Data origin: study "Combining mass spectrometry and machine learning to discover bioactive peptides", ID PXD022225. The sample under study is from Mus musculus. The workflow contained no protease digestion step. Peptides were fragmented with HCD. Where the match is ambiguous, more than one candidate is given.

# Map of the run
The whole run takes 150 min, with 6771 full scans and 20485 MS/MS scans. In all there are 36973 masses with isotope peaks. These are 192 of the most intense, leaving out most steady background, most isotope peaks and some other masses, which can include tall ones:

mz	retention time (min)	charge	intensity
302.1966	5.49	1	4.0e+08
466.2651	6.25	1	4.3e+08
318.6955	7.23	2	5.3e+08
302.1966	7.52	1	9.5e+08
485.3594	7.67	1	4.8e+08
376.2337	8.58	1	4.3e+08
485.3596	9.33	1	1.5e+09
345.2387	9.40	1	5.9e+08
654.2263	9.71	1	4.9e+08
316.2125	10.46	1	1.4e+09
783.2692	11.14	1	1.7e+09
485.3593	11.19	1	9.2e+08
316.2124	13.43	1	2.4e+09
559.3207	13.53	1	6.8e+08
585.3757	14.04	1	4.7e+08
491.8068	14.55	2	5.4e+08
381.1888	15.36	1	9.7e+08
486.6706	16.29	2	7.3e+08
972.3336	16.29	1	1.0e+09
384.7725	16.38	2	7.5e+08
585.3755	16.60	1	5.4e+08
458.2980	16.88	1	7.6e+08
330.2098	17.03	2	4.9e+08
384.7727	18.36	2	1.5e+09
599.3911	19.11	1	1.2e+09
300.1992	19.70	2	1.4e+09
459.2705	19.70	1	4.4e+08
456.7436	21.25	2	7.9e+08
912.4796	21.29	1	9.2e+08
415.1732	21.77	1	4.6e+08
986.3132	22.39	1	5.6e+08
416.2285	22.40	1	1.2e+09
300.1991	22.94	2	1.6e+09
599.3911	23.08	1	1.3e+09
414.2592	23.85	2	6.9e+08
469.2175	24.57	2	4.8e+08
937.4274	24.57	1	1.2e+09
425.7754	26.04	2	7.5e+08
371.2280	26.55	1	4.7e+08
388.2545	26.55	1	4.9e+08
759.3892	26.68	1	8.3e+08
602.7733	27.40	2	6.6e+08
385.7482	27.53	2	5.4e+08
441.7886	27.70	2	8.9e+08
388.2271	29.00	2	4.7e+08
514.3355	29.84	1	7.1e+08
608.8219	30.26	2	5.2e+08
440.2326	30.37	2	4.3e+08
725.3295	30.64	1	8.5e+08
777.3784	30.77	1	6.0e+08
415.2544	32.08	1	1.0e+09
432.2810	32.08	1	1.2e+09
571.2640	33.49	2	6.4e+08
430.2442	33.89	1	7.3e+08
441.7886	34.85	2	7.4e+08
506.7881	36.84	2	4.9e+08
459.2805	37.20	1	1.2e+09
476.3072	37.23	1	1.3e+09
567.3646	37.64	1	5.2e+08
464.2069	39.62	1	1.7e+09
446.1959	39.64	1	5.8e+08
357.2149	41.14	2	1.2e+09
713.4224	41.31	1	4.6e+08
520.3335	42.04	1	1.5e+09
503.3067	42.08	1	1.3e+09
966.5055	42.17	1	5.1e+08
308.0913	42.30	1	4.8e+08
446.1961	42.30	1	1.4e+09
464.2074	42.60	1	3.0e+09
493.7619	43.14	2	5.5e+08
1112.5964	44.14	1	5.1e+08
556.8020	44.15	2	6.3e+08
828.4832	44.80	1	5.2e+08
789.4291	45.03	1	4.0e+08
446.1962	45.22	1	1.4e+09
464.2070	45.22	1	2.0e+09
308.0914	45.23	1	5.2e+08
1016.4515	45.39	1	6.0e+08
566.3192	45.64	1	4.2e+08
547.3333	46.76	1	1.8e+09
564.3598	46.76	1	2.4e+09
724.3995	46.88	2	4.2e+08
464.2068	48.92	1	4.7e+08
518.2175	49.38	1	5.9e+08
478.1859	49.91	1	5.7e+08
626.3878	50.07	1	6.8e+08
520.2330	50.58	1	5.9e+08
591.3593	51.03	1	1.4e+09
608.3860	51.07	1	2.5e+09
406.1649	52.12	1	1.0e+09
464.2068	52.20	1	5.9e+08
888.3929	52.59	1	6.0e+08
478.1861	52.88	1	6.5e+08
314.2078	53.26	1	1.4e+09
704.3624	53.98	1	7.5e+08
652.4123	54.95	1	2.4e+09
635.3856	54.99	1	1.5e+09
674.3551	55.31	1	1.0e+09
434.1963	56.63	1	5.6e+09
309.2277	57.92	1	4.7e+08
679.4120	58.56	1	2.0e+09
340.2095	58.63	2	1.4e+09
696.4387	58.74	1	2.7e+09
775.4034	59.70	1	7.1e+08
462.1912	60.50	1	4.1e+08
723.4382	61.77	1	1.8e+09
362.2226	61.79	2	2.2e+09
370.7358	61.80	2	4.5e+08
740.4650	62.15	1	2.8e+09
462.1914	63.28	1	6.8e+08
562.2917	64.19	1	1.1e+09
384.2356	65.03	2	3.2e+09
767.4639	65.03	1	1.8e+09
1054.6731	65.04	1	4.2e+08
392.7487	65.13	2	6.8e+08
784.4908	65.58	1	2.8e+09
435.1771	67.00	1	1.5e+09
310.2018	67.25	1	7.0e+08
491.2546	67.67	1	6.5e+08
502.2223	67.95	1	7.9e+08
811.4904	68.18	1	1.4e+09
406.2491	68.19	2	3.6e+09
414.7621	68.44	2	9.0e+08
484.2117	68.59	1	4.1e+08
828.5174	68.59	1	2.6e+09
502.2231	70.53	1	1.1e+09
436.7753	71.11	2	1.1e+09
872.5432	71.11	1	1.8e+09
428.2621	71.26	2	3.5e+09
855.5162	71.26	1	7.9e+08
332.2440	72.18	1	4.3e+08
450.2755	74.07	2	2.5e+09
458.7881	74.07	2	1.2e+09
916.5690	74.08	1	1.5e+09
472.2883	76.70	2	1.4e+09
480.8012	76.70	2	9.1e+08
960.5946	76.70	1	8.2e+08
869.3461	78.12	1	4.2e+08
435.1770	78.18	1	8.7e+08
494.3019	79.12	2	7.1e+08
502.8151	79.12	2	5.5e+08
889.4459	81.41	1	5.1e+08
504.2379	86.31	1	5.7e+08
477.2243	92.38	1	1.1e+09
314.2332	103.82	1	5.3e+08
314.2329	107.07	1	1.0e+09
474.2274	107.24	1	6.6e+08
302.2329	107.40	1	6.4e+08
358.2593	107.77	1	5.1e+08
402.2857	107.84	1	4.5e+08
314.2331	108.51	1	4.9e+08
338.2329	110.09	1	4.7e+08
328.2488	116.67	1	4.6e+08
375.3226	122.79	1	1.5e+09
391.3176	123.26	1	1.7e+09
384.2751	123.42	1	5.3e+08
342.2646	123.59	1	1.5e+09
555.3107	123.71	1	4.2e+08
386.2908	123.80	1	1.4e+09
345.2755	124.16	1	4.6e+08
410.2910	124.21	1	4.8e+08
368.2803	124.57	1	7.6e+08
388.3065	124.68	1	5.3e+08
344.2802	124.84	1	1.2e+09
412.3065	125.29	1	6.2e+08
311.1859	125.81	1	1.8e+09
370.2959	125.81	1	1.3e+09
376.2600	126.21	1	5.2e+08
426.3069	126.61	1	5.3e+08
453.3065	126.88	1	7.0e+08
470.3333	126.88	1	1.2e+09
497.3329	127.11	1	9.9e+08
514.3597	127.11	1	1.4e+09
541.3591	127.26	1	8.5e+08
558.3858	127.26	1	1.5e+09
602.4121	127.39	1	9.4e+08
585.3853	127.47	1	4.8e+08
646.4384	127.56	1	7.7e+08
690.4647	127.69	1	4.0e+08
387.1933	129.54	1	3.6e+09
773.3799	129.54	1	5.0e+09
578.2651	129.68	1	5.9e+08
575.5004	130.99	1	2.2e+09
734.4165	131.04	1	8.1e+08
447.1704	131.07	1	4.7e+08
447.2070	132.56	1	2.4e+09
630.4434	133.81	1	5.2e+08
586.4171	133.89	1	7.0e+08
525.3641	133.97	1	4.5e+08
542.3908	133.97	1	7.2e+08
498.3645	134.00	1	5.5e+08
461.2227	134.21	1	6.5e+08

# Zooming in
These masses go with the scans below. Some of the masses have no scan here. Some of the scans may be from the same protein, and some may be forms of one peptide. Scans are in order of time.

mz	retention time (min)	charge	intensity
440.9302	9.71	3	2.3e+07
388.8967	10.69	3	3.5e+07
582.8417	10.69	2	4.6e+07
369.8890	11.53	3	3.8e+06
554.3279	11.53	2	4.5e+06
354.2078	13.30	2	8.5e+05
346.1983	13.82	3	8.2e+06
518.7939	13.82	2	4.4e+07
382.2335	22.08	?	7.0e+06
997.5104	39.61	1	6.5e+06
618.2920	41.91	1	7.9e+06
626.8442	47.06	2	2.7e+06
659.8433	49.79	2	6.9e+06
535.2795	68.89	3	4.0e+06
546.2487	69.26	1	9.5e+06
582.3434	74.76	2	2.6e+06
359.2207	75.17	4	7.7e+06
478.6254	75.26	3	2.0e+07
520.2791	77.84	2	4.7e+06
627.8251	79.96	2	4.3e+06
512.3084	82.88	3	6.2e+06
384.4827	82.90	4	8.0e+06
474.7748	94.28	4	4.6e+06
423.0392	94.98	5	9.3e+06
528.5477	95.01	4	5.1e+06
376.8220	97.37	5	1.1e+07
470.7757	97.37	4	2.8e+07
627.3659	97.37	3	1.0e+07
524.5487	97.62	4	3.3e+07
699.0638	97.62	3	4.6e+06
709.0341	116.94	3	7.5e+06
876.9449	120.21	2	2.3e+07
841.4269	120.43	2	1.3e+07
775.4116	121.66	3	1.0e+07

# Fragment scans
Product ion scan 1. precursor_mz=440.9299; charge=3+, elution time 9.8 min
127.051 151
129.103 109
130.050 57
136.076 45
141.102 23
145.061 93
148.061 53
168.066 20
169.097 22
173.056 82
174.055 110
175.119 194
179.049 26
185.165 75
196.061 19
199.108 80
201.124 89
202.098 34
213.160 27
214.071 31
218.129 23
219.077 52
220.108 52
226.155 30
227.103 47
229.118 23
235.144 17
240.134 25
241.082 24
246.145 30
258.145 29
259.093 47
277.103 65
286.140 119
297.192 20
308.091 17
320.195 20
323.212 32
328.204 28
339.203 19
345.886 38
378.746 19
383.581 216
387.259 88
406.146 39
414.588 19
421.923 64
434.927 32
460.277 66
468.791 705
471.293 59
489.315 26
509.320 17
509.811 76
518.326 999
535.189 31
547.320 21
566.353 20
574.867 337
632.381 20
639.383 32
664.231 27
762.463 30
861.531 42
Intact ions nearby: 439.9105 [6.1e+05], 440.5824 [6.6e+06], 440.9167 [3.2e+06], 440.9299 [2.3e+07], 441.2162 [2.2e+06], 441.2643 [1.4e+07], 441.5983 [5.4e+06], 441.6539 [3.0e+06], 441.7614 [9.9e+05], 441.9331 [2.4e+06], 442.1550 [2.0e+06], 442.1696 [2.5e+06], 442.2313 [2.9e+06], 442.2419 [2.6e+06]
Matches:
* GDIVYKRVSKR | 99%
From: Fatty acid-binding protein, liver (Fabp1, P12710)
Fragment ions: 136.08 (Y immonium), 145.06 (a2), 173.06 (b2), 175.12 (y1), 185.17 (int. IV-CO), 201.12 (int. DI-CO), 213.16 (int. IV), 229.12 (int. DI), 258.15 (a3), 286.14 (b3), 323.21 (y5^2+), 345.89 (y8^3+), 378.75 (y6-NH3^2+), 383.58 (y9^3+), 387.26 (y6^2+), 421.92 (y10^3+), 434.93 (precursor-H2O^3+), 460.28 (y7-NH3^2+), 468.79 (y7^2+), 489.32 (y4), 509.32 (y8-H2O^2+), 509.81 (y8-NH3^2+), 518.33 (y8^2+), 566.35 (y9-NH3^2+), 574.87 (y9^2+), 632.38 (y10^2+)

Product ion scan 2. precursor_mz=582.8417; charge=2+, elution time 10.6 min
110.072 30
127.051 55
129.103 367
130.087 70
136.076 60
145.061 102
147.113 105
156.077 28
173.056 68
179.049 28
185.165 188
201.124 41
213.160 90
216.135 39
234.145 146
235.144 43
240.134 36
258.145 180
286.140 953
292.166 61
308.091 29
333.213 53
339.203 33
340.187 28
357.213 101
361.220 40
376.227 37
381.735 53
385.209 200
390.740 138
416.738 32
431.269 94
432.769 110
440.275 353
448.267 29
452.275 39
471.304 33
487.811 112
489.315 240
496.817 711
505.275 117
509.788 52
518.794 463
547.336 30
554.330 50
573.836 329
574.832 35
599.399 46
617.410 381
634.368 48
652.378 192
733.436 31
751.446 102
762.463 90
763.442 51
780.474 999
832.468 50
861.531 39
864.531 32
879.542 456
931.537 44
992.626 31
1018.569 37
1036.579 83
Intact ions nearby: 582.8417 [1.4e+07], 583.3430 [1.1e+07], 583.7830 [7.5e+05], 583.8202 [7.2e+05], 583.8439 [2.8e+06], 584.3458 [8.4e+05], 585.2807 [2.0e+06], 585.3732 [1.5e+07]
Compared with scan 1, the neutral mass is about 156.10 Da lighter. Shared peaks include scan 1's b2 and b3. Shifted by that mass, divided by the ion's charge: that scan's y4 to 333.21 (y3 here), y7^2+ to 390.74 (y6^2+ here), y8^2+ to 440.28 (y7^2+ here), y9^2+ to 496.82 (y8^2+ here), y10^2+ to 554.33 (y9^2+ here).
Matches:
* GDIVYKRVSK | 99%
From: Fatty acid-binding protein, liver (Fabp1, P12710)
Fragment ions: 129.10 (y1-H2O), 130.09 (y1-NH3), 136.08 (Y immonium), 145.06 (a2), 147.11 (y1), 173.06 (b2), 185.17 (int. IV-CO), 213.16 (int. IV), 216.14 (y2-H2O), 234.15 (y2), 258.15 (a3), 286.14 (b3), 292.17 (int. YK), 333.21 (y3), 357.21 (a4), 381.74 (y6-H2O^2+), 385.21 (b4), 390.74 (y6^2+), 416.74 (b7^2+), 431.27 (y7-H2O^2+), 440.28 (y7^2+), 448.27 (int. YKR), 471.30 (y4-H2O), 487.81 (y8-H2O^2+), 489.32 (y4), 496.82 (y8^2+), 509.79 (b9^2+), 547.34 (int. VYKR), 554.33 (y9^2+), 573.84 (precursor-H2O^2+), 599.40 (y5-H2O), 617.41 (y5), 762.46 (y6-H2O), 763.44 (y6-NH3), 780.47 (y6), 832.47 (b7), 861.53 (y7-H2O), 879.54 (y7), 931.54 (b8), 992.63 (y8), 1018.57 (b9)

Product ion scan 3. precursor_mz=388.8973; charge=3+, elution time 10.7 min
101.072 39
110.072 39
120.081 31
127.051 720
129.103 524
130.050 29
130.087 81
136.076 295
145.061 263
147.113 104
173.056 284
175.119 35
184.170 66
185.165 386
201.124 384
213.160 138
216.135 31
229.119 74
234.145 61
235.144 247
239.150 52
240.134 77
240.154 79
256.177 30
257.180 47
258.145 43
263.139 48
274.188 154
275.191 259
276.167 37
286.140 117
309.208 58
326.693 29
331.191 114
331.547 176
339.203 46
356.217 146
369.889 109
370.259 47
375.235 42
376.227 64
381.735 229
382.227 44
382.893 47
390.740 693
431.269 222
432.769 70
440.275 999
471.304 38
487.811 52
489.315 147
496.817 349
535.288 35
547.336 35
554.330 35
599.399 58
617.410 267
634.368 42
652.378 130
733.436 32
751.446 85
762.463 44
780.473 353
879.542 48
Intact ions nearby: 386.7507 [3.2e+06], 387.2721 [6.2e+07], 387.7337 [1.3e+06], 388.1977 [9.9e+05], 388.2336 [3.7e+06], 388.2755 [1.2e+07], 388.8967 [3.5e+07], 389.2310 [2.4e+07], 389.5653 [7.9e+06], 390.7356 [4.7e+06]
Same neutral mass as scan 2, at another charge and at about the same time. Recurring here: that scan's y4, y5, y6, y6^2+, y7, y7^2+, y8^2+ and y9^2+.
Matches:
* GDIVYKRVSK | 99%
From: Fatty acid-binding protein, liver (Fabp1, P12710)
Fragment ions: 129.10 (y1-H2O), 130.09 (y1-NH3), 136.08 (Y immonium), 145.06 (a2), 147.11 (y1), 173.06 (b2), 185.17 (int. IV-CO), 201.12 (int. DI-CO), 213.16 (int. IV), 216.14 (y2-H2O), 229.12 (int. DI), 234.15 (y2), 235.14 (int. VY-CO), 256.18 (int. RV), 258.15 (a3), 263.14 (int. VY), 286.14 (b3), 309.21 (y5^2+), 331.55 (y8^3+), 369.89 (y9^3+), 381.74 (y6-H2O^2+), 382.23 (y6-NH3^2+), 382.89 (precursor-H2O^3+), 390.74 (y6^2+), 431.27 (y7-H2O^2+), 440.28 (y7^2+), 471.30 (y4-H2O), 487.81 (y8-H2O^2+), 489.32 (y4), 496.82 (y8^2+), 547.34 (int. VYKR), 554.33 (y9^2+), 599.40 (y5-H2O), 617.41 (y5), 762.46 (y6-H2O), 780.47 (y6), 879.54 (y7)

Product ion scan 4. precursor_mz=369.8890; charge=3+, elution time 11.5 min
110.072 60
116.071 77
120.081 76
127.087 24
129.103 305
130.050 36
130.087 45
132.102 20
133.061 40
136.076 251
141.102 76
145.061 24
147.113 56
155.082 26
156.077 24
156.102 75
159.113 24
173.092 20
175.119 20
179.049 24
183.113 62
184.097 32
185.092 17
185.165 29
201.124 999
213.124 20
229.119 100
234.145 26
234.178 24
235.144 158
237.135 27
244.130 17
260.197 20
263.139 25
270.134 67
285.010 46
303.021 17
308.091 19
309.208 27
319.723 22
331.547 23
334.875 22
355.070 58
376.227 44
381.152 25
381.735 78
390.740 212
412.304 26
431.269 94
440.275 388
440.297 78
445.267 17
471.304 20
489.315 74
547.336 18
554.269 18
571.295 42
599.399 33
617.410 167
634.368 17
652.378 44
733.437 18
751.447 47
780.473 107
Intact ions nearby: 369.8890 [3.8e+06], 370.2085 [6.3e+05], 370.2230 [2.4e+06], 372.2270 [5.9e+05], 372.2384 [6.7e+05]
Compared with scan 2, the neutral mass is about 57.02 Da lighter. Recurring here: that scan's y1, y2, y4, y5, y6, y6^2+ and y7^2+. Moved by the same mass: scan 2's b3 to 229.12 (b2 here).
Matches:
* DIVYKRVSK | 99%
From: Fatty acid-binding protein, liver (Fabp1, P12710)
Fragment ions: 129.10 (y1-H2O), 130.09 (y1-NH3), 136.08 (Y immonium), 147.11 (y1), 201.12 (a2), 229.12 (b2), 234.15 (y2), 235.14 (int. VY-CO), 263.14 (int. VY), 309.21 (y5^2+), 331.55 (y8^3+), 381.74 (y6-H2O^2+), 390.74 (y6^2+), 431.27 (y7-H2O^2+), 440.28 (y7^2+), 471.30 (y4-H2O), 489.32 (y4), 547.34 (int. VYKR), 599.40 (y5-H2O), 617.41 (y5), 780.47 (y6)

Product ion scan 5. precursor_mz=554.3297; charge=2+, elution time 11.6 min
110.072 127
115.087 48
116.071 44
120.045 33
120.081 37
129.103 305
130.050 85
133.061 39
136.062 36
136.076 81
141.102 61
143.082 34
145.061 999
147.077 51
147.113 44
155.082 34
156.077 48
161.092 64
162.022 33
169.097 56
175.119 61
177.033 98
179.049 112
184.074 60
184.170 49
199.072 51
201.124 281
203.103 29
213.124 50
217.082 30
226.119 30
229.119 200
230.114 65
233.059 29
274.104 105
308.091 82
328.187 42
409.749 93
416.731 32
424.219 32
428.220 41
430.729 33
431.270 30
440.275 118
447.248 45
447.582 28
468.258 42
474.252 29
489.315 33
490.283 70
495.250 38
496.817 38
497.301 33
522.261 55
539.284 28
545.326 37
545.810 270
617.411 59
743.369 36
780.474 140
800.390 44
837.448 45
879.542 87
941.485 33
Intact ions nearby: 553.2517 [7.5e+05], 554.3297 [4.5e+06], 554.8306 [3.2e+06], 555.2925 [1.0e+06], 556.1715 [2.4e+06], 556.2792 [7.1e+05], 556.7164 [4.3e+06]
Same neutral mass as scan 4, in a different charge state and at about the same time. Recurring here: that scan's b2, y1, y4, y5, y6 and y7^2+.
Matches:
* DIVYKRVSK | 99%
From: Fatty acid-binding protein, liver (Fabp1, P12710)
Fragment ions: 129.10 (y1-H2O), 136.08 (Y immonium), 147.11 (y1), 201.12 (a2), 229.12 (b2), 328.19 (b3), 431.27 (y7-H2O^2+), 440.28 (y7^2+), 489.32 (y4), 496.82 (y8^2+), 545.33 (precursor-H2O^2+), 617.41 (y5), 780.47 (y6), 879.54 (y7)

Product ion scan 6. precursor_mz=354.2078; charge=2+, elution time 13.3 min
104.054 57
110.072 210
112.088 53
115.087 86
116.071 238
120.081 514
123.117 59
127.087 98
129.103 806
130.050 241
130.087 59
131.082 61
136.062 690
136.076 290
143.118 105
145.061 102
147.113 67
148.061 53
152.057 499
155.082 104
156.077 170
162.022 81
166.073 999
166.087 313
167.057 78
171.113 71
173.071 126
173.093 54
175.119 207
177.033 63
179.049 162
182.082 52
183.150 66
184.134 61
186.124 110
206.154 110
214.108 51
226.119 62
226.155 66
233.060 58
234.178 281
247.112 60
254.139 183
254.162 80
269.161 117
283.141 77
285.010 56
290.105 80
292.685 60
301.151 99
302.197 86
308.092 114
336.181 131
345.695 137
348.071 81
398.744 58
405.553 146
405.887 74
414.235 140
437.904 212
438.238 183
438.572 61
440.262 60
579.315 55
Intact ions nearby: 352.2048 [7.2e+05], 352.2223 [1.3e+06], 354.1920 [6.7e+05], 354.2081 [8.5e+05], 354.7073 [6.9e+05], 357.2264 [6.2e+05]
Matches: unassigned

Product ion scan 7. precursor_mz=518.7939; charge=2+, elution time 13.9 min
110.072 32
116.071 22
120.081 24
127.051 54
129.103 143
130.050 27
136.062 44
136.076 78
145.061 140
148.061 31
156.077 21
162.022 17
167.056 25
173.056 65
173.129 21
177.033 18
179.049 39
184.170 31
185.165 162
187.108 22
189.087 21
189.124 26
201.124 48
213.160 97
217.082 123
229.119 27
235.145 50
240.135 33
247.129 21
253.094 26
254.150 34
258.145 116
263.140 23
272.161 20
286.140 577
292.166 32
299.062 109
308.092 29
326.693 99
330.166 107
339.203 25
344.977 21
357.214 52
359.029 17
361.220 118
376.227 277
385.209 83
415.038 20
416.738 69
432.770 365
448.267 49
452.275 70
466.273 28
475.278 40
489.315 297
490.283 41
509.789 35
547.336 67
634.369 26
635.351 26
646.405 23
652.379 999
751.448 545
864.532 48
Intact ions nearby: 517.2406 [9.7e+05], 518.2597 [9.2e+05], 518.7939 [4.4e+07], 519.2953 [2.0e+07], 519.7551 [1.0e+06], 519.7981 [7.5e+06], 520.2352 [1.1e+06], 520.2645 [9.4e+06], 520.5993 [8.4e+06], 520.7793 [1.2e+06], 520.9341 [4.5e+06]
Compared with scan 2, the neutral mass is about 128.10 Da lighter. The peaks in common include that scan's b2, b3, b4 and b7^2+. Moved by the same mass, divided by the ion's charge: that scan's y4 to 361.22 (y3 here), y5 to 489.32 (y4 here), y6 to 652.38 (y5 here), y6^2+ to 326.69 (y5^2+ here), y7 to 751.45 (y6 here).
Matches:
* GDIVYKRVS | 99%
From: Fatty acid-binding protein, liver (Fabp1, P12710)
Fragment ions: 136.08 (Y immonium), 145.06 (a2), 173.06 (b2), 185.17 (int. IV-CO), 187.11 (y2-H2O), 201.12 (int. DI-CO), 213.16 (int. IV), 229.12 (int. DI), 235.15 (int. VY-CO), 258.15 (a3), 263.14 (int. VY), 286.14 (b3), 292.17 (int. YK), 326.69 (y5^2+), 357.21 (a4), 361.22 (y3), 376.23 (y6^2+), 385.21 (b4), 416.74 (b7^2+), 432.77 (y7^2+), 448.27 (int. YKR), 466.27 (b8^2+), 489.32 (y4), 490.28 (y8^2+), 509.79 (precursor-H2O^2+), 547.34 (int. VYKR), 634.37 (y5-H2O), 635.35 (y5-NH3), 652.38 (y5), 751.45 (y6), 864.53 (y7)

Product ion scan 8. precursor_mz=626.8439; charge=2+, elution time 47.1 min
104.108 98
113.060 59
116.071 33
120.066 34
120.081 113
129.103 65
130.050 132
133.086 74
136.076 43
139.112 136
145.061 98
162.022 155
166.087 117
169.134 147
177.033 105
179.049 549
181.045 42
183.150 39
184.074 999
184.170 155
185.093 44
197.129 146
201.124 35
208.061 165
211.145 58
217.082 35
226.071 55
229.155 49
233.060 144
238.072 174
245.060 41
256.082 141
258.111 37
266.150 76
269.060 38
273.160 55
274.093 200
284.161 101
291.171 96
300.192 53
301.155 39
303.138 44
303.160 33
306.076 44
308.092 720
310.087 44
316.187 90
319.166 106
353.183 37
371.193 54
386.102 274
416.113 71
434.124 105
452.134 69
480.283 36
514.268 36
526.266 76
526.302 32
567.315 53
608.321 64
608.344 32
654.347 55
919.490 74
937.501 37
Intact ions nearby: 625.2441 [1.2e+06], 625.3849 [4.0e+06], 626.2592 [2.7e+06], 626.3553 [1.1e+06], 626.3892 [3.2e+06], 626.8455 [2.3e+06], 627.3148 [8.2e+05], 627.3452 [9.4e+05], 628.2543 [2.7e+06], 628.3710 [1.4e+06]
Matches:
* SPVSPVSPVSPVT | 90%
From: Bridging integrator 2 (Bin2, D3Z6Q9)
Fragment ions: 120.07 (y1), 185.09 (b2), 201.12 (y2-H2O), 266.15 (b3-H2O), 284.16 (b3), 316.19 (y3), 353.18 (b4-H2O), 371.19 (b4), 567.32 (b6), 654.35 (b7), 919.49 (b10-H2O), 937.50 (b10)

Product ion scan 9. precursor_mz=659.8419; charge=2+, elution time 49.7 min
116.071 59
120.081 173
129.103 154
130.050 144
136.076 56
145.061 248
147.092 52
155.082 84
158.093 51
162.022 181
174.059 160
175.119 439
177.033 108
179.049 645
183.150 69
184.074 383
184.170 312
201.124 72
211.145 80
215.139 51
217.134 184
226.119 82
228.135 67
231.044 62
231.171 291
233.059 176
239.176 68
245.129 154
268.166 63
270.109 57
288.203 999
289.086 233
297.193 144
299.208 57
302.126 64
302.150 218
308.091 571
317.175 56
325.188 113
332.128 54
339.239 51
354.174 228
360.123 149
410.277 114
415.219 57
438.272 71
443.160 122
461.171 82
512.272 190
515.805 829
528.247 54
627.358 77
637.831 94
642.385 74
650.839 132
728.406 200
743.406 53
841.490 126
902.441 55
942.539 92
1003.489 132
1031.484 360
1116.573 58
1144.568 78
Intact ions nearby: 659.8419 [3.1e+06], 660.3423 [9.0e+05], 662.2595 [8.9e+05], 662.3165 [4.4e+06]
Matches:
* (+42.01)-MDATLTAREIR | 99%
From: Alanine--tRNA ligase, cytoplasmic (Aars1, Q8BGQ7)
Fragment ions: 158.09 (y1-NH3), 174.06 (b1), 175.12 (y1), 288.20 (y2), 289.09 (b2), 332.13 (a3), 360.12 (b3), 443.16 (b4-H2O), 461.17 (b4), 515.81 (y9^2+), 627.36 (y5-NH3), 650.84 (precursor-H2O^2+), 728.41 (y6-NH3), 841.49 (y7-NH3), 902.44 (b8), 942.54 (y8-NH3), 1003.49 (a9), 1031.48 (b9), 1116.57 (a10), 1144.57 (b10)

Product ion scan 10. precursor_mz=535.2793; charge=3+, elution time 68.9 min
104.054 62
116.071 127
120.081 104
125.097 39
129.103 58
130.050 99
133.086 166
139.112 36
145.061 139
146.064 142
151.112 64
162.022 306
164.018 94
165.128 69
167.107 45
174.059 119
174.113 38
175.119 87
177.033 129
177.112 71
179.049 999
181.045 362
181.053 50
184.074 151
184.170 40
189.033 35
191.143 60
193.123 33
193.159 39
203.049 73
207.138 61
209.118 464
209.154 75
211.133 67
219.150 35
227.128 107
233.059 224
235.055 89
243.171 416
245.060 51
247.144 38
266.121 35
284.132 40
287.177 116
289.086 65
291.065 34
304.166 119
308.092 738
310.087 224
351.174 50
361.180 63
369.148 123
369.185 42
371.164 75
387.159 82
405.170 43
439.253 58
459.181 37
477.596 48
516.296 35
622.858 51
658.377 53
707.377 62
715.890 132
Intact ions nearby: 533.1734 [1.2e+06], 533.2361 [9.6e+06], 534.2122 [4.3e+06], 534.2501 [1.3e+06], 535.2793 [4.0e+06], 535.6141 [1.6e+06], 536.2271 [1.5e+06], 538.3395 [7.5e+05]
Compared with scan 9, this peptide measures about 285.15 Da heavier. The peaks in common include that scan's b1, b2 and y1. Moved by the same mass, divided by the ion's charge: scan 9's y9^2+ to 658.38 (y11^2+ here).
Matches:
* (+42.01)-MDATLTAREIRER | 90%
From: Alanine--tRNA ligase, cytoplasmic (Aars1, Q8BGQ7)
Fragment ions: 104.05 (M immonium), 146.06 (a1), 174.06 (b1), 175.12 (y1), 287.18 (y4^2+), 289.09 (b2), 439.25 (y11^3+), 477.60 (y12^3+), 622.86 (y10^2+), 658.38 (y11^2+), 707.38 (y12-NH3^2+), 715.89 (y12^2+)

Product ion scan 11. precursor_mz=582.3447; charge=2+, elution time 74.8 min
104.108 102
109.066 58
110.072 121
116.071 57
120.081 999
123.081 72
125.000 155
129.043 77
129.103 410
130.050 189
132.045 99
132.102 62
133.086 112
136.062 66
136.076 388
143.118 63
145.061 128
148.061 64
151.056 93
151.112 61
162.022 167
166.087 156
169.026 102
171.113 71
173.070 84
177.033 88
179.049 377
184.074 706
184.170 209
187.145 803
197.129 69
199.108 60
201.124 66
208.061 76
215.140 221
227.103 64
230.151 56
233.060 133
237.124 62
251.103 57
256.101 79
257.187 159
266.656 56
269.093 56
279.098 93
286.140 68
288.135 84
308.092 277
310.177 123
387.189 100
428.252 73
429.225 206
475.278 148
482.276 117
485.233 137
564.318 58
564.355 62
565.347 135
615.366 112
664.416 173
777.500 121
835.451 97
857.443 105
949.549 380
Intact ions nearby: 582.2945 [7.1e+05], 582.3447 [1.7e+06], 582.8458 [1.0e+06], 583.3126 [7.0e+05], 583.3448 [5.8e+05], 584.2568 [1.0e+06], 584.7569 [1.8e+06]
Matches:
* TLGDIVYKRV | 90%
From: Fatty acid-binding protein, liver (Fabp1, P12710)
Fragment ions: 136.08 (Y immonium), 187.15 (a2), 197.13 (b2-H2O), 215.14 (b2), 286.14 (int. LGD), 387.19 (b4), 475.28 (y8^2+), 565.35 (y4), 664.42 (y5), 777.50 (y6), 949.55 (y8)

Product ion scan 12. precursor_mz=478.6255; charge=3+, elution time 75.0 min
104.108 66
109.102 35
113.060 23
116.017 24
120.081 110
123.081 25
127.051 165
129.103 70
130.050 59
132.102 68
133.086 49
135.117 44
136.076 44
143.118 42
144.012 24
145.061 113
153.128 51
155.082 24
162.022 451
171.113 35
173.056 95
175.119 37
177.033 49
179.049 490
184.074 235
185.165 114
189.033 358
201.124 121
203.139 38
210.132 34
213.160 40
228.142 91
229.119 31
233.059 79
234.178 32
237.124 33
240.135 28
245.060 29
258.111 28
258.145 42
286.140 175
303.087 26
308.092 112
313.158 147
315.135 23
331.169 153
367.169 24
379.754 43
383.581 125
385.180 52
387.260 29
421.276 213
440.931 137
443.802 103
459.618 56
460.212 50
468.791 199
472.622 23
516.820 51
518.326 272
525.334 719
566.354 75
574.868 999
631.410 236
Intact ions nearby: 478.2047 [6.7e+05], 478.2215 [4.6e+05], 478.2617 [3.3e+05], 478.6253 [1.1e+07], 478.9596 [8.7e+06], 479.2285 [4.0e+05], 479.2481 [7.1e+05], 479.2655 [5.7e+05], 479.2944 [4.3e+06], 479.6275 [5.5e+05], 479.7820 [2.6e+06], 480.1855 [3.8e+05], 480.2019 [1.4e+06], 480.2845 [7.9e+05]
Compared with scan 1, the neutral mass is about 113.09 Da heavier. The peaks in common include scan 1's b2 and b3. Moved by the same mass, divided by the ion's charge: that scan's y5^2+ to 379.75 (y6^2+ here), y6^2+ to 443.80 (y7^2+ here), y7^2+ to 525.33 (y8^2+ here), y8^2+ to 574.87 (y9^2+ here), y8^3+ to 383.58 (y9^3+ here).
Matches:
* GDIVYKRVSKRI | 98%
From: Fatty acid-binding protein, liver (Fabp1, P12710)
Fragment ions: 132.10 (y1), 136.08 (Y immonium), 145.06 (a2), 173.06 (b2), 258.15 (a3), 286.14 (b3), 379.75 (y6^2+), 383.58 (y9^3+), 421.28 (y10^3+), 443.80 (y7^2+), 459.62 (y11^3+), 472.62 (precursor-H2O^3+), 516.82 (y8-NH3^2+), 525.33 (y8^2+), 566.35 (y9-NH3^2+), 574.87 (y9^2+), 631.41 (y10^2+)

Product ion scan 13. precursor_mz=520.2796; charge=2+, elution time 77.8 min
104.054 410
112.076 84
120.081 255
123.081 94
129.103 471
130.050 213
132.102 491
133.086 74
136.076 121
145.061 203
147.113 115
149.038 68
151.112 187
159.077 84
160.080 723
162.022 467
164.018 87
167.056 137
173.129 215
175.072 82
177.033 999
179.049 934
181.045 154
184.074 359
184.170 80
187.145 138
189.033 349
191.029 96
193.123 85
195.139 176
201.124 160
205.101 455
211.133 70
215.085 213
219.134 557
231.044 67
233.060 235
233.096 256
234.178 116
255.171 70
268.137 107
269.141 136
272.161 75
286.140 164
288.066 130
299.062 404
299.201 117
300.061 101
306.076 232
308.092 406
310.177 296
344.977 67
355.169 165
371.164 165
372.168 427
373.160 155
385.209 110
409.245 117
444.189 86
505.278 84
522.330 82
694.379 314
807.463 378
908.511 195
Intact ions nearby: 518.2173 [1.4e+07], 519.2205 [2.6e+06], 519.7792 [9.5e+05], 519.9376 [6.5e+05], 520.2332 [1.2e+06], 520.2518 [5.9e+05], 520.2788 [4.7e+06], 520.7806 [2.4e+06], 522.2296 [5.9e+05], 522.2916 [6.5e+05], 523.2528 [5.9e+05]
Matches:
* MTLGDIVYK | 99%
From: Fatty acid-binding protein, liver (Fabp1, P12710)
Fragment ions: 104.05 (M immonium), 129.10 (y1-H2O), 136.08 (Y immonium), 147.11 (y1), 205.10 (a2), 215.09 (b2-H2O), 233.10 (b2), 272.16 (int. TLG), 286.14 (int. LGD), 310.18 (y2), 385.21 (int. GDIV), 409.25 (y3), 522.33 (y4), 694.38 (y6), 807.46 (y7), 908.51 (y8)

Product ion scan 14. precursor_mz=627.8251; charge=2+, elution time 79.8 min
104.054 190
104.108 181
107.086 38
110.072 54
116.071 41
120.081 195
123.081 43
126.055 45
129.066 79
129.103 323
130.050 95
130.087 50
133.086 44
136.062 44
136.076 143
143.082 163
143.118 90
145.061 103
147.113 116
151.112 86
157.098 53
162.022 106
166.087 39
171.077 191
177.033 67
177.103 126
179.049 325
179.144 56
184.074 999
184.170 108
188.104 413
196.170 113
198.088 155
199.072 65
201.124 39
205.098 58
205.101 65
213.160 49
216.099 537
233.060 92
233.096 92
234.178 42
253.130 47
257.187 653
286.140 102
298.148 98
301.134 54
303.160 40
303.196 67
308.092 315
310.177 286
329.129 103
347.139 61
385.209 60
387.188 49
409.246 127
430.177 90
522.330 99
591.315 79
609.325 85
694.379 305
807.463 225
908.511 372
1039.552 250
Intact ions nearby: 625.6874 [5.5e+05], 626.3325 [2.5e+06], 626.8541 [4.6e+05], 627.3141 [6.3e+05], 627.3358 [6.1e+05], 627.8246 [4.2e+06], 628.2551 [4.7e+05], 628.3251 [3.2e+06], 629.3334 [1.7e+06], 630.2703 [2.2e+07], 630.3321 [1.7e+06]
Against scan 13, this peptide measures about 215.09 Da heavier. Recurring here: scan 13's y1, y2, y3, y4, y6, y7 and y8.
Matches:
* NTMTLGDIVYK | 99%
From: Fatty acid-binding protein, liver (Fabp1, P12710)
Fragment ions: 104.05 (M immonium), 129.10 (y1-H2O), 130.09 (y1-NH3), 136.08 (Y immonium), 147.11 (y1), 188.10 (a2), 198.09 (b2-H2O), 199.07 (b2-NH3), 216.10 (b2), 286.14 (int. LGD), 310.18 (y2), 329.13 (b3-H2O), 347.14 (b3), 385.21 (int. GDIV), 387.19 (int. TLGD), 409.25 (y3), 430.18 (b4-H2O), 522.33 (y4), 694.38 (y6), 807.46 (y7), 908.51 (y8), 1039.55 (y9)

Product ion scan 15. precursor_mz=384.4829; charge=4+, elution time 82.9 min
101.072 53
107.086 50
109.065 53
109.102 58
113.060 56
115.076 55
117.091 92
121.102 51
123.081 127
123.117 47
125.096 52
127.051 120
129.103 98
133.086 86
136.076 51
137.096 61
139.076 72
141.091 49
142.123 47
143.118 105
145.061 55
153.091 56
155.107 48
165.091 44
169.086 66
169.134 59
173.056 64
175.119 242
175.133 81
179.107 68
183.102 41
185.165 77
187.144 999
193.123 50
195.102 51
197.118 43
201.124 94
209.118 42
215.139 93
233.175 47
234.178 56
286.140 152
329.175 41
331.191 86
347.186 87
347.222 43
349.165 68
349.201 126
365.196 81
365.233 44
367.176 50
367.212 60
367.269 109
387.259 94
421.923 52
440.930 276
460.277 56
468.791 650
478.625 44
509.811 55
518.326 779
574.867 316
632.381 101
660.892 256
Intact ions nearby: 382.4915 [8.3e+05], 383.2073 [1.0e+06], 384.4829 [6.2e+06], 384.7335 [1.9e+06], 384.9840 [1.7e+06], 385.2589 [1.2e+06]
Relative to scan 1, this peptide measures about 214.13 Da heavier. Shared peaks include scan 1's y1, y6^2+, y7^2+, y8^2+, y9^2+, y10^2+ and y10^3+.
Matches:
* TLGDIVYKRVSKR | 99%
From: Fatty acid-binding protein, liver (Fabp1, P12710)
Fragment ions: 136.08 (Y immonium), 145.06 (int. GD-CO), 173.06 (int. GD), 175.12 (y1), 187.14 (a2), 215.14 (b2), 286.14 (int. LGD), 387.26 (y6^2+), 421.92 (y10^3+), 440.93 (y11^3+), 460.28 (y7-NH3^2+), 468.79 (y7^2+), 478.63 (y12^3+), 509.81 (y8-NH3^2+), 518.33 (y8^2+), 574.87 (y9^2+), 632.38 (y10^2+), 660.89 (y11^2+)

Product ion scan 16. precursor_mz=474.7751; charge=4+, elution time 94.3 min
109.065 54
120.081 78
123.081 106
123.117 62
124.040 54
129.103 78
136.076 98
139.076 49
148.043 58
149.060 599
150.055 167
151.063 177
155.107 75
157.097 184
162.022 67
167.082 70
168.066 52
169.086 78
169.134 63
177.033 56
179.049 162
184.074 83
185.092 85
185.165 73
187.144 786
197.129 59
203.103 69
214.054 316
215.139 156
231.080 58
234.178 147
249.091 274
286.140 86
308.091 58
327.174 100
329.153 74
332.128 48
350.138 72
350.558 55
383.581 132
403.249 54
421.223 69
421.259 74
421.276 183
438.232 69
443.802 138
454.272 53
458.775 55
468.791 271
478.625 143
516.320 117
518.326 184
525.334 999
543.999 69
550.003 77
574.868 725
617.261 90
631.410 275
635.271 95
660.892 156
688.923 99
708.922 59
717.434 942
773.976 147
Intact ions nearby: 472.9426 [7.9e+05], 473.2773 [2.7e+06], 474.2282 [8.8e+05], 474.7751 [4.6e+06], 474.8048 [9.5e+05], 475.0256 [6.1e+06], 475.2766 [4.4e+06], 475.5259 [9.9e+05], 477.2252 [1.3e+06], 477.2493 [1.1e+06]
Relative to scan 12, this peptide measures about 462.22 Da heavier. The peaks in common include scan 12's y7^2+, y8^2+, y9^2+, y9^3+, y10^2+ and y10^3+. Moved by the same mass: scan 12's b2 to 635.27 (b6 here).
Matches:
* TM(+15.99)TLGDIVYKRVSKRI | 99%
From: Fatty acid-binding protein, liver (Fabp1, P12710)
Fragment ions: 136.08 (Y immonium), 185.09 (b2-CH4SO), 187.14 (int. TL-CO), 197.13 (int. TL-H2O), 215.14 (int. TL), 231.08 (b2-H2O), 249.09 (b2), 286.14 (b3-CH4SO), 332.13 (b3-H2O), 350.14 (b3), 350.56 (y8^3+), 383.58 (y9^3+), 421.28 (y10^3+), 443.80 (y7^2+), 458.78 (precursor-CH4SO^4+), 478.63 (y12^3+), 516.32 (y13^3+), 525.33 (y8^2+), 550.00 (y14^3+), 574.87 (y9^2+), 617.26 (b6-H2O), 631.41 (y10^2+), 635.27 (b6), 688.92 (y11^2+), 708.92 (y12-NH3^2+), 717.43 (y12^2+), 773.98 (y13^2+)

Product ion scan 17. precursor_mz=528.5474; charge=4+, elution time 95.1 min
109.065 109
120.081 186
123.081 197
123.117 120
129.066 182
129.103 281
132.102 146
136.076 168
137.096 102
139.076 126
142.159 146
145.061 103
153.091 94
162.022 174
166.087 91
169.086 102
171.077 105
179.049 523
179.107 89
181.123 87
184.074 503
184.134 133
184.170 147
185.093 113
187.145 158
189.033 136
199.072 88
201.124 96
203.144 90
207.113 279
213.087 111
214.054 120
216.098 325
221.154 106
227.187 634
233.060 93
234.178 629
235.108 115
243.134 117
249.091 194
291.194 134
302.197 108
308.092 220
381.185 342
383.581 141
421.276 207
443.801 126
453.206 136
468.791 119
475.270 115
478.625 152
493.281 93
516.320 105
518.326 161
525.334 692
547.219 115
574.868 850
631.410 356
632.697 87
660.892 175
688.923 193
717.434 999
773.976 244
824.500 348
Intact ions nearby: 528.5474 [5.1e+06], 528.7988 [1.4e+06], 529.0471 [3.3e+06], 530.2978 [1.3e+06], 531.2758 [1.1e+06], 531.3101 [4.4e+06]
Relative to scan 16, this peptide measures about 215.09 Da heavier. Shared peaks include that scan's y9^3+, y10^2+, y10^3+, y11^2+, y12^2+, y12^3+, y13^2+ and y13^3+.
Matches:
* TNTM(+15.99)TLGDIVYKRVSKRI | 99%
From: Fatty acid-binding protein, liver (Fabp1, P12710)
Fragment ions: 132.10 (y1), 136.08 (Y immonium), 199.07 (b2-NH3), 216.10 (b2), 383.58 (y9^3+), 421.28 (y10^3+), 443.80 (y7^2+), 478.63 (y12^3+), 516.32 (y13^3+), 525.33 (y8^2+), 547.22 (b5-H2O), 574.87 (y9^2+), 631.41 (y10^2+), 632.70 (y16^3+), 688.92 (y11^2+), 717.43 (y12^2+), 773.98 (y13^2+), 824.50 (y14^2+)

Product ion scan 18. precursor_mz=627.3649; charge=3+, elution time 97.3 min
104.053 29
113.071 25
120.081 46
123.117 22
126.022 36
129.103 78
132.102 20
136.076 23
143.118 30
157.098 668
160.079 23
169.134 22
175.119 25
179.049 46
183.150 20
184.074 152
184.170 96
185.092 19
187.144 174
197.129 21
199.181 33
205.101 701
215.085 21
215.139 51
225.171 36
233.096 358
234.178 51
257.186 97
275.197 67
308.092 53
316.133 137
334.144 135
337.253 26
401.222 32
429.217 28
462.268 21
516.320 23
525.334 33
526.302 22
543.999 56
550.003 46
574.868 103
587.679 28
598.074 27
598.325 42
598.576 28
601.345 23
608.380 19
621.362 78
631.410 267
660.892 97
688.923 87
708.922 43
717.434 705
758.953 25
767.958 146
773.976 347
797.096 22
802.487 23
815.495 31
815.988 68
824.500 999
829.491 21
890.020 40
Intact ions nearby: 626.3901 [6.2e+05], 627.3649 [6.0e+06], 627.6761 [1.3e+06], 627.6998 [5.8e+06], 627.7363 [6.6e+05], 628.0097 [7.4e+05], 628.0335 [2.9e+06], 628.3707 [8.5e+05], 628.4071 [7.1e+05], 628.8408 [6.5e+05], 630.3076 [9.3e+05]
Compared with scan 16, the neutral mass is about 16.00 Da lighter. Shared peaks include scan 16's y8^2+, y9^2+, y10^2+, y11^2+, y12^2+, y13^2+, y13^3+ and y14^3+. Shifted by that mass: that scan's b2 to 233.10, b3 to 334.14.
Matches:
* TMTLGDIVYKRVSKRI | 99%
From: Fatty acid-binding protein, liver (Fabp1, P12710)
Fragment ions: 104.05 (M immonium), 132.10 (y1), 136.08 (Y immonium), 187.14 (int. TL-CO), 197.13 (int. TL-H2O), 205.10 (a2), 215.09 (b2-H2O), 215.14 (int. TL), 233.10 (b2), 316.13 (b3-H2O), 334.14 (b3), 429.22 (b4-H2O), 516.32 (y13^3+), 525.33 (y8^2+), 550.00 (y14^3+), 574.87 (y9^2+), 621.36 (precursor-H2O^3+), 631.41 (y10^2+), 688.92 (y11^2+), 708.92 (y12-NH3^2+), 717.43 (y12^2+), 773.98 (y13^2+), 815.50 (y14-H2O^2+), 815.99 (y14-NH3^2+), 824.50 (y14^2+), 890.02 (y15^2+)

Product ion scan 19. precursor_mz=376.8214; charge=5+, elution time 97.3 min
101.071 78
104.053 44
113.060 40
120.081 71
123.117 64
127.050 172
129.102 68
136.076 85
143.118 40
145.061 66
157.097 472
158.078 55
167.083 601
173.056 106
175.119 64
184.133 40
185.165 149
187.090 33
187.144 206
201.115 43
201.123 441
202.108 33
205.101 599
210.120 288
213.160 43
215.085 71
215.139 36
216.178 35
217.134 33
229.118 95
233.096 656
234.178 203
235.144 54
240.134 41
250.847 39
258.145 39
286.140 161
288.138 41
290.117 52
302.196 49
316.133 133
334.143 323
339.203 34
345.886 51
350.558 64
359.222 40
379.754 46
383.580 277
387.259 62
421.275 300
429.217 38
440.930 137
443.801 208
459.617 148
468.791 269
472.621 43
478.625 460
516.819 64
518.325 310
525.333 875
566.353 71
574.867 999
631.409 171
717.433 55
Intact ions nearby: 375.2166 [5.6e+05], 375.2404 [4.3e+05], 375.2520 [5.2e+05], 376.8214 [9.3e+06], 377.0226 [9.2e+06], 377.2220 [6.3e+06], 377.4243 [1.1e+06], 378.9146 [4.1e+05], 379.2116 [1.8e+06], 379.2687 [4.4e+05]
Same neutral mass as scan 18, at another charge and at about the same time. Recurring here: scan 18's b2, b3, y8^2+, y9^2+, y10^2+ and y12^2+.
Matches:
* TMTLGDIVYKRVSKRI | 99%
From: Fatty acid-binding protein, liver (Fabp1, P12710)
Fragment ions: 104.05 (M immonium), 136.08 (Y immonium), 145.06 (int. GD-CO), 173.06 (int. GD), 185.17 (int. IV-CO), 187.14 (int. TL-CO), 201.12 (int. DI-CO), 205.10 (a2), 213.16 (int. IV), 215.09 (b2-H2O), 215.14 (int. TL), 229.12 (int. DI), 233.10 (b2), 286.14 (int. LGD), 316.13 (b3-H2O), 334.14 (b3), 350.56 (y8^3+), 379.75 (y6^2+), 383.58 (y9^3+), 421.28 (y10^3+), 429.22 (b4-H2O), 443.80 (y7^2+), 459.62 (y11^3+), 478.63 (y12^3+), 516.82 (y8-NH3^2+), 525.33 (y8^2+), 566.35 (y9-NH3^2+), 574.87 (y9^2+), 631.41 (y10^2+), 717.43 (y12^2+)

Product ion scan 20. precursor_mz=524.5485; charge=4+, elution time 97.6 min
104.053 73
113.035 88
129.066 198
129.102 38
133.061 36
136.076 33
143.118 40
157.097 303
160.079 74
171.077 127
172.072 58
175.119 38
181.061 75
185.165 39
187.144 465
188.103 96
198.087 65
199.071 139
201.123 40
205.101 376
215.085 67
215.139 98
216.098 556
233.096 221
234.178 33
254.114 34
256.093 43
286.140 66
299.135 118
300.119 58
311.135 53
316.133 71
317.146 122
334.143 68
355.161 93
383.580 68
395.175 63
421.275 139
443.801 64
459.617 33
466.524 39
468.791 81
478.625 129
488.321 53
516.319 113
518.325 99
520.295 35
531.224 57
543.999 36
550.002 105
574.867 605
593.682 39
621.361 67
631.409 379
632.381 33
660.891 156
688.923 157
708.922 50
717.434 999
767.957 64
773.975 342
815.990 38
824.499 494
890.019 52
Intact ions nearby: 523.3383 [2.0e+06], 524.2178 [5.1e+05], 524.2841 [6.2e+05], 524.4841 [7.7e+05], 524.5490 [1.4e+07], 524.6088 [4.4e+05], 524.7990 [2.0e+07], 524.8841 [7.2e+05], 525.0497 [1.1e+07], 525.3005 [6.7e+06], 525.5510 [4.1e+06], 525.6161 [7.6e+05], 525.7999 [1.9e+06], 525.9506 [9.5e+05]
Compared with scan 17, this peptide measures about 16.00 Da lighter. The peaks in common include scan 17's y10^2+, y10^3+, y11^2+, y12^2+, y12^3+, y13^2+, y13^3+ and y14^2+.
Matches:
* TNTMTLGDIVYKRVSKRI | 99%
From: Fatty acid-binding protein, liver (Fabp1, P12710)
Fragment ions: 104.05 (M immonium), 136.08 (Y immonium), 187.14 (int. TL-CO), 188.10 (a2), 198.09 (b2-H2O), 199.07 (b2-NH3), 205.10 (int. TM-CO), 215.09 (int. TM-H2O), 215.14 (int. TL), 216.10 (b2), 233.10 (int. TM), 286.14 (int. LGD), 299.14 (b3-H2O), 300.12 (b3-NH3), 316.13 (int. TMT-H2O), 317.15 (b3), 334.14 (int. TMT), 383.58 (y9^3+), 421.28 (y10^3+), 443.80 (y7^2+), 459.62 (y11^3+), 478.63 (y12^3+), 516.32 (y13^3+), 520.30 (precursor-NH3^4+), 531.22 (b5-H2O), 550.00 (y14^3+), 574.87 (y9^2+), 593.68 (y15^3+), 631.41 (y10^2+), 688.92 (y11^2+), 708.92 (y12-NH3^2+), 717.43 (y12^2+), 773.98 (y13^2+), 815.99 (y14-NH3^2+), 824.50 (y14^2+), 890.02 (y15^2+)

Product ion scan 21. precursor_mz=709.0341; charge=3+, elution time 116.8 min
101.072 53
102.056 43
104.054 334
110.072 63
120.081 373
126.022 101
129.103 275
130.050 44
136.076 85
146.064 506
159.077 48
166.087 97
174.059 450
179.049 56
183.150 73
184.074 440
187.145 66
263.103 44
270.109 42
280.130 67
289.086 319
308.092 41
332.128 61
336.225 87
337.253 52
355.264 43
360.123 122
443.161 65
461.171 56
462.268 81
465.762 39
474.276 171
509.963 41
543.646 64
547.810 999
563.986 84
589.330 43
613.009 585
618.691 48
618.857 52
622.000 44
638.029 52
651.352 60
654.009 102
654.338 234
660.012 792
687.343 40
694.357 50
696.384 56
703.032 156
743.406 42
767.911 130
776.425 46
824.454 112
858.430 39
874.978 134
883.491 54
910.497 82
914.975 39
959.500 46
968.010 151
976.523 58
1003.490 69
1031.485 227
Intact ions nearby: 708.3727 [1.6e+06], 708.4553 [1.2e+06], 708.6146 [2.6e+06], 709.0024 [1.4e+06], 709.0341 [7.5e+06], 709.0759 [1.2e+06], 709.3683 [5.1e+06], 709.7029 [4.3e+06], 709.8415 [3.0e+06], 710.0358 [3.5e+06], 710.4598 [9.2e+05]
Relative to scan 10, this peptide measures about 521.26 Da heavier. Recurring here: scan 10's b1 and b2. Shifted by that mass, divided by the ion's charge: that scan's y1 to 696.38 (y5 here), y4^2+ to 547.81 (y8^2+ here), y10^2+ to 883.49 (y14^2+ here), y11^3+ to 613.01 (y15^3+ here), y12^2+ to 976.52 (y16^2+ here).
Matches:
* (+42.01)-MDATLTAREIRERFINF | 99%
From: Alanine--tRNA ligase, cytoplasmic (Aars1, Q8BGQ7)
Fragment ions: 102.06 (E immonium), 104.05 (M immonium), 120.08 (F immonium), 146.06 (a1), 166.09 (y1), 174.06 (b1), 263.10 (y2-NH3), 280.13 (y2), 289.09 (b2), 332.13 (a3), 360.12 (b3), 443.16 (b4-H2O), 461.17 (b4), 547.81 (y8^2+), 589.33 (y14^3+), 613.01 (y15^3+), 651.35 (y16^3+), 696.38 (y5), 703.03 (precursor-H2O^3+), 767.91 (y12-NH3^2+), 776.43 (y12^2+), 824.45 (y13-NH3^2+), 858.43 (b14-NH3^2+), 874.98 (y14-NH3^2+), 883.49 (y14^2+), 910.50 (y15-NH3^2+), 914.98 (b15-NH3^2+), 968.01 (y16-NH3^2+), 976.52 (y16^2+), 1003.49 (a9), 1031.49 (b9)

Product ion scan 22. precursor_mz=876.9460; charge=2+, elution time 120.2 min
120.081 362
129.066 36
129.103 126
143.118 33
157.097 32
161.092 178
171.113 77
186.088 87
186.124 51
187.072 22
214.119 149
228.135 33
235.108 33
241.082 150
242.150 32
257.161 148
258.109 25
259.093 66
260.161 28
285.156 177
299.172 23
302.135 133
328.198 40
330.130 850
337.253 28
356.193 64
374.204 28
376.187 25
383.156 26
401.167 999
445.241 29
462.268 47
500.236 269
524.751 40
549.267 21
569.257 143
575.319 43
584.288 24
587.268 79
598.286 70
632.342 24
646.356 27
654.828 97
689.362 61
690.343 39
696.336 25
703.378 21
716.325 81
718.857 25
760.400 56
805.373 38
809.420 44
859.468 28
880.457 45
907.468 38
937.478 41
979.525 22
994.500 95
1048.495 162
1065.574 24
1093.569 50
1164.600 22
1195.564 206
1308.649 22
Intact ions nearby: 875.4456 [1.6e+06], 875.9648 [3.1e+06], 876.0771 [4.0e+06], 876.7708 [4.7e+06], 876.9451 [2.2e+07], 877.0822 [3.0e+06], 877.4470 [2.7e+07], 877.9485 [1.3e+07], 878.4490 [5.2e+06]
Matches:
* (+42.01)-TDAAVSFAKDFLAGGVAA | 99%
From: ADP/ATP translocase 2 (Slc25a5, P51881)
Fragment ions: 120.08 (F immonium), 129.07 (int. AG), 129.10 (int. GV-CO), 143.12 (int. AV-CO), 157.10 (int. GV), 161.09 (y2), 171.11 (int. AV), 186.09 (int. AGG), 187.07 (int. DA), 214.12 (int. GGV), 228.14 (int. GVA), 235.11 (int. SF), 241.08 (b2-H2O), 242.15 (y3-H2O), 258.11 (int. DAA), 259.09 (b2), 260.16 (y3), 285.16 (int. AGGV), 299.17 (y4-H2O), 302.14 (a3), 330.13 (b3), 374.20 (y5), 376.19 (int. DFL), 383.16 (b4-H2O), 401.17 (b4), 445.24 (y6), 500.24 (b5), 524.75 (b10^2+), 569.26 (b6-H2O), 587.27 (b6), 598.29 (b11^2+), 654.83 (b12^2+), 690.34 (b13^2+), 703.38 (y15-H2O^2+), 716.33 (b7-H2O), 718.86 (b14^2+), 805.37 (b8), 1048.50 (b10), 1195.56 (b11), 1308.65 (b12)

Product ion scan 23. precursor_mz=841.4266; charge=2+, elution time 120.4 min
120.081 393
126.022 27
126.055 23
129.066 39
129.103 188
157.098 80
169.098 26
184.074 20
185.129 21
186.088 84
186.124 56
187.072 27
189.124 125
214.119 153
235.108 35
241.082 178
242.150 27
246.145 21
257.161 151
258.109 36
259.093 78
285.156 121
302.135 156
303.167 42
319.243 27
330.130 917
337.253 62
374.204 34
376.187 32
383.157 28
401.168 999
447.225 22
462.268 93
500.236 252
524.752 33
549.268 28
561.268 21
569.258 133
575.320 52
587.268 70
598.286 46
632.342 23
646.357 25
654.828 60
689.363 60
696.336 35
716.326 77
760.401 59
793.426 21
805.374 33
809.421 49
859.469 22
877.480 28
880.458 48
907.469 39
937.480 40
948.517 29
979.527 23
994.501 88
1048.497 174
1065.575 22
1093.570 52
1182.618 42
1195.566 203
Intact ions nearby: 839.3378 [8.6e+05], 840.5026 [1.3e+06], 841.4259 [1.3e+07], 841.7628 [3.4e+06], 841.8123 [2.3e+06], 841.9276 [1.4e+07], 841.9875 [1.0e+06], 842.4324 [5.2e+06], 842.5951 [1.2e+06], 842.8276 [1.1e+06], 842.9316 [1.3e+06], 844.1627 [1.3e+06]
Compared with scan 22, the neutral mass is about 71.04 Da lighter. Shared peaks include that scan's b5, b6, b8, b10, b10^2+, b11, b11^2+ and b12^2+. Moved by the same mass: scan 22's y3 to 189.12 (y2 here), y5 to 303.17 (y4 here), y6 to 374.20 (y5 here).
Matches:
* (+42.01)-TDAAVSFAKDFLAGGVA | 99%
From: ADP/ATP translocase 2 (Slc25a5, P51881)
Fragment ions: 120.08 (F immonium), 129.07 (int. AG), 129.10 (int. GV-CO), 157.10 (int. GV), 185.13 (int. LA), 186.09 (int. AGG), 187.07 (int. DA), 189.12 (y2), 214.12 (int. GGV), 235.11 (int. SF), 241.08 (b2-H2O), 242.15 (int. AAV), 246.15 (y3), 258.11 (int. DAA), 259.09 (b2), 285.16 (y4-H2O), 302.14 (a3), 303.17 (y4), 330.13 (b3), 374.20 (y5), 376.19 (int. DFL), 383.16 (b4-H2O), 401.17 (b4), 447.23 (int. DFLA), 500.24 (b5), 524.75 (b10^2+), 569.26 (b6-H2O), 587.27 (b6), 598.29 (b11^2+), 632.34 (y13-H2O^2+), 654.83 (b12^2+), 716.33 (b7-H2O), 805.37 (b8), 859.47 (y9-H2O), 877.48 (y9), 948.52 (y10), 1048.50 (b10), 1182.62 (y12), 1195.57 (b11)

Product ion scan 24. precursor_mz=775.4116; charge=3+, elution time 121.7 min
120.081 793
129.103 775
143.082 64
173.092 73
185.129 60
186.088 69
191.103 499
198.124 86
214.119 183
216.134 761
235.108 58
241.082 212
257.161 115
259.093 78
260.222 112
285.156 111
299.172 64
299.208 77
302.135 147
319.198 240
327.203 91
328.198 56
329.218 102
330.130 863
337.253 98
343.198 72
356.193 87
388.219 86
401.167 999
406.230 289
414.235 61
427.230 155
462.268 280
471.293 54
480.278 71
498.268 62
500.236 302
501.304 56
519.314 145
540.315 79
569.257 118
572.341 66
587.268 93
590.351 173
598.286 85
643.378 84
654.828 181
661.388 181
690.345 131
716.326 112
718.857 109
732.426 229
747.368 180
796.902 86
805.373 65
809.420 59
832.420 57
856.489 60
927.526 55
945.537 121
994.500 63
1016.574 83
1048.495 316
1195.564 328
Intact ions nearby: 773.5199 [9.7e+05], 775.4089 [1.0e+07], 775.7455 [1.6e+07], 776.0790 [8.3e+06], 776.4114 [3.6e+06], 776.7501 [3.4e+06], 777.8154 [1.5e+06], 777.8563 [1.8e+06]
Relative to scan 22, this peptide measures about 571.34 Da heavier. The peaks in common include that scan's b6, b8, b10, b11, b11^2+, b12^2+, b13^2+ and b14^2+. Shifted by that mass: that scan's y2 to 732.43 (y8 here), y5 to 945.54 (y11 here), y6 to 1016.57 (y12 here).
Matches:
* (+42.01)-TDAAVSFAKDFLAGGVAAAISKTA | 99%
From: ADP/ATP translocase 2 (Slc25a5, P51881)
Fragment ions: 120.08 (F immonium), 143.08 (int. AA), 173.09 (y2-H2O), 185.13 (int. LA), 186.09 (int. AGG), 191.10 (y2), 198.12 (int. SK-H2O), 214.12 (int. GGV), 216.13 (int. SK), 235.11 (int. SF), 241.08 (b2-H2O), 259.09 (b2), 285.16 (int. AGGV), 299.17 (int. LAGG), 302.14 (a3), 319.20 (y3), 327.20 (int. AAAI), 329.22 (int. ISK), 330.13 (b3), 343.20 (int. AAIS), 388.22 (y4-H2O), 401.17 (b4), 406.23 (y4), 500.24 (b5), 501.30 (y5-H2O), 519.31 (y5), 569.26 (b6-H2O), 572.34 (y6-H2O), 587.27 (b6), 590.35 (y6), 598.29 (b11^2+), 643.38 (y7-H2O), 654.83 (b12^2+), 661.39 (y7), 690.35 (b13^2+), 716.33 (b7-H2O), 718.86 (b14^2+), 732.43 (y8), 747.37 (b15^2+), 796.90 (b16^2+), 805.37 (b8), 832.42 (b17^2+), 927.53 (y11-H2O), 945.54 (y11), 1016.57 (y12), 1048.50 (b10), 1195.56 (b11)

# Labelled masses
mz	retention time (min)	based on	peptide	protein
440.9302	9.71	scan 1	GDIVYKRVSKR	Fabp1
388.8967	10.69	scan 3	GDIVYKRVSK	Fabp1
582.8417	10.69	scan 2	GDIVYKRVSK	Fabp1
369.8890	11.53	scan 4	DIVYKRVSK	Fabp1
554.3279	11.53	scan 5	DIVYKRVSK	Fabp1
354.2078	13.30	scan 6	not assigned	-
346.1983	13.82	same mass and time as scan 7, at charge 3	GDIVYKRVS	Fabp1
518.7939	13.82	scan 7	GDIVYKRVS	Fabp1
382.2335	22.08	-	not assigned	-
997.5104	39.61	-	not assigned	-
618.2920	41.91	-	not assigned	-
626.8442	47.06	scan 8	SPVSPVSPVSPVT	Bin2
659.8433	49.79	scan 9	(+42.01)-MDATLTAREIR	Aars1
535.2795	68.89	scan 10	(+42.01)-MDATLTAREIRER	Aars1
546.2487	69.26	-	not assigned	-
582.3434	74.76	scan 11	TLGDIVYKRV	Fabp1
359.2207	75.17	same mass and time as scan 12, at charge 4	GDIVYKRVSKRI	Fabp1
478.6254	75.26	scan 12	GDIVYKRVSKRI	Fabp1
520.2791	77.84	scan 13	MTLGDIVYK	Fabp1
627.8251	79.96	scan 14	NTMTLGDIVYK	Fabp1
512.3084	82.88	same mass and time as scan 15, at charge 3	TLGDIVYKRVSKR	Fabp1
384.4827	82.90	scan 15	TLGDIVYKRVSKR	Fabp1
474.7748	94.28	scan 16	TM(+15.99)TLGDIVYKRVSKRI	Fabp1
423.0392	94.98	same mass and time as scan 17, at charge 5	TNTM(+15.99)TLGDIVYKRVSKRI	Fabp1
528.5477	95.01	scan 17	TNTM(+15.99)TLGDIVYKRVSKRI	Fabp1
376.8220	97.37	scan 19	TMTLGDIVYKRVSKRI	Fabp1
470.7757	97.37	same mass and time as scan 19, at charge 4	TMTLGDIVYKRVSKRI	Fabp1
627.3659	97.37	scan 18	TMTLGDIVYKRVSKRI	Fabp1
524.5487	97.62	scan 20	TNTMTLGDIVYKRVSKRI	Fabp1
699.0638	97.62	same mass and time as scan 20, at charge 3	TNTMTLGDIVYKRVSKRI	Fabp1
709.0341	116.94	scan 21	(+42.01)-MDATLTAREIRERFINF	Aars1
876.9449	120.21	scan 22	(+42.01)-TDAAVSFAKDFLAGGVAA	Slc25a5
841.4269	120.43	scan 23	(+42.01)-TDAAVSFAKDFLAGGVA	Slc25a5
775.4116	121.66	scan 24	(+42.01)-TDAAVSFAKDFLAGGVAAAISKTA	Slc25a5

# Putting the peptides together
- Scans 1, 2, 3, 4, 5, 7, 11, 12, 13, 14, 15, 16, 17, 18, 19 and 20: 11 peptides of Fatty acid-binding protein, liver (Fabp1, P12710). These scans cover residues 110-127 of its 127 residues.
- Scans 9, 10 and 21: 3 peptides of Alanine--tRNA ligase, cytoplasmic (Aars1, Q8BGQ7). These scans cover residues 1-17 of its 968 residues.
- Scans 22, 23 and 24: 3 peptides of ADP/ATP translocase 2 (Slc25a5, P51881). These scans cover residues 2-25 of its 298 residues.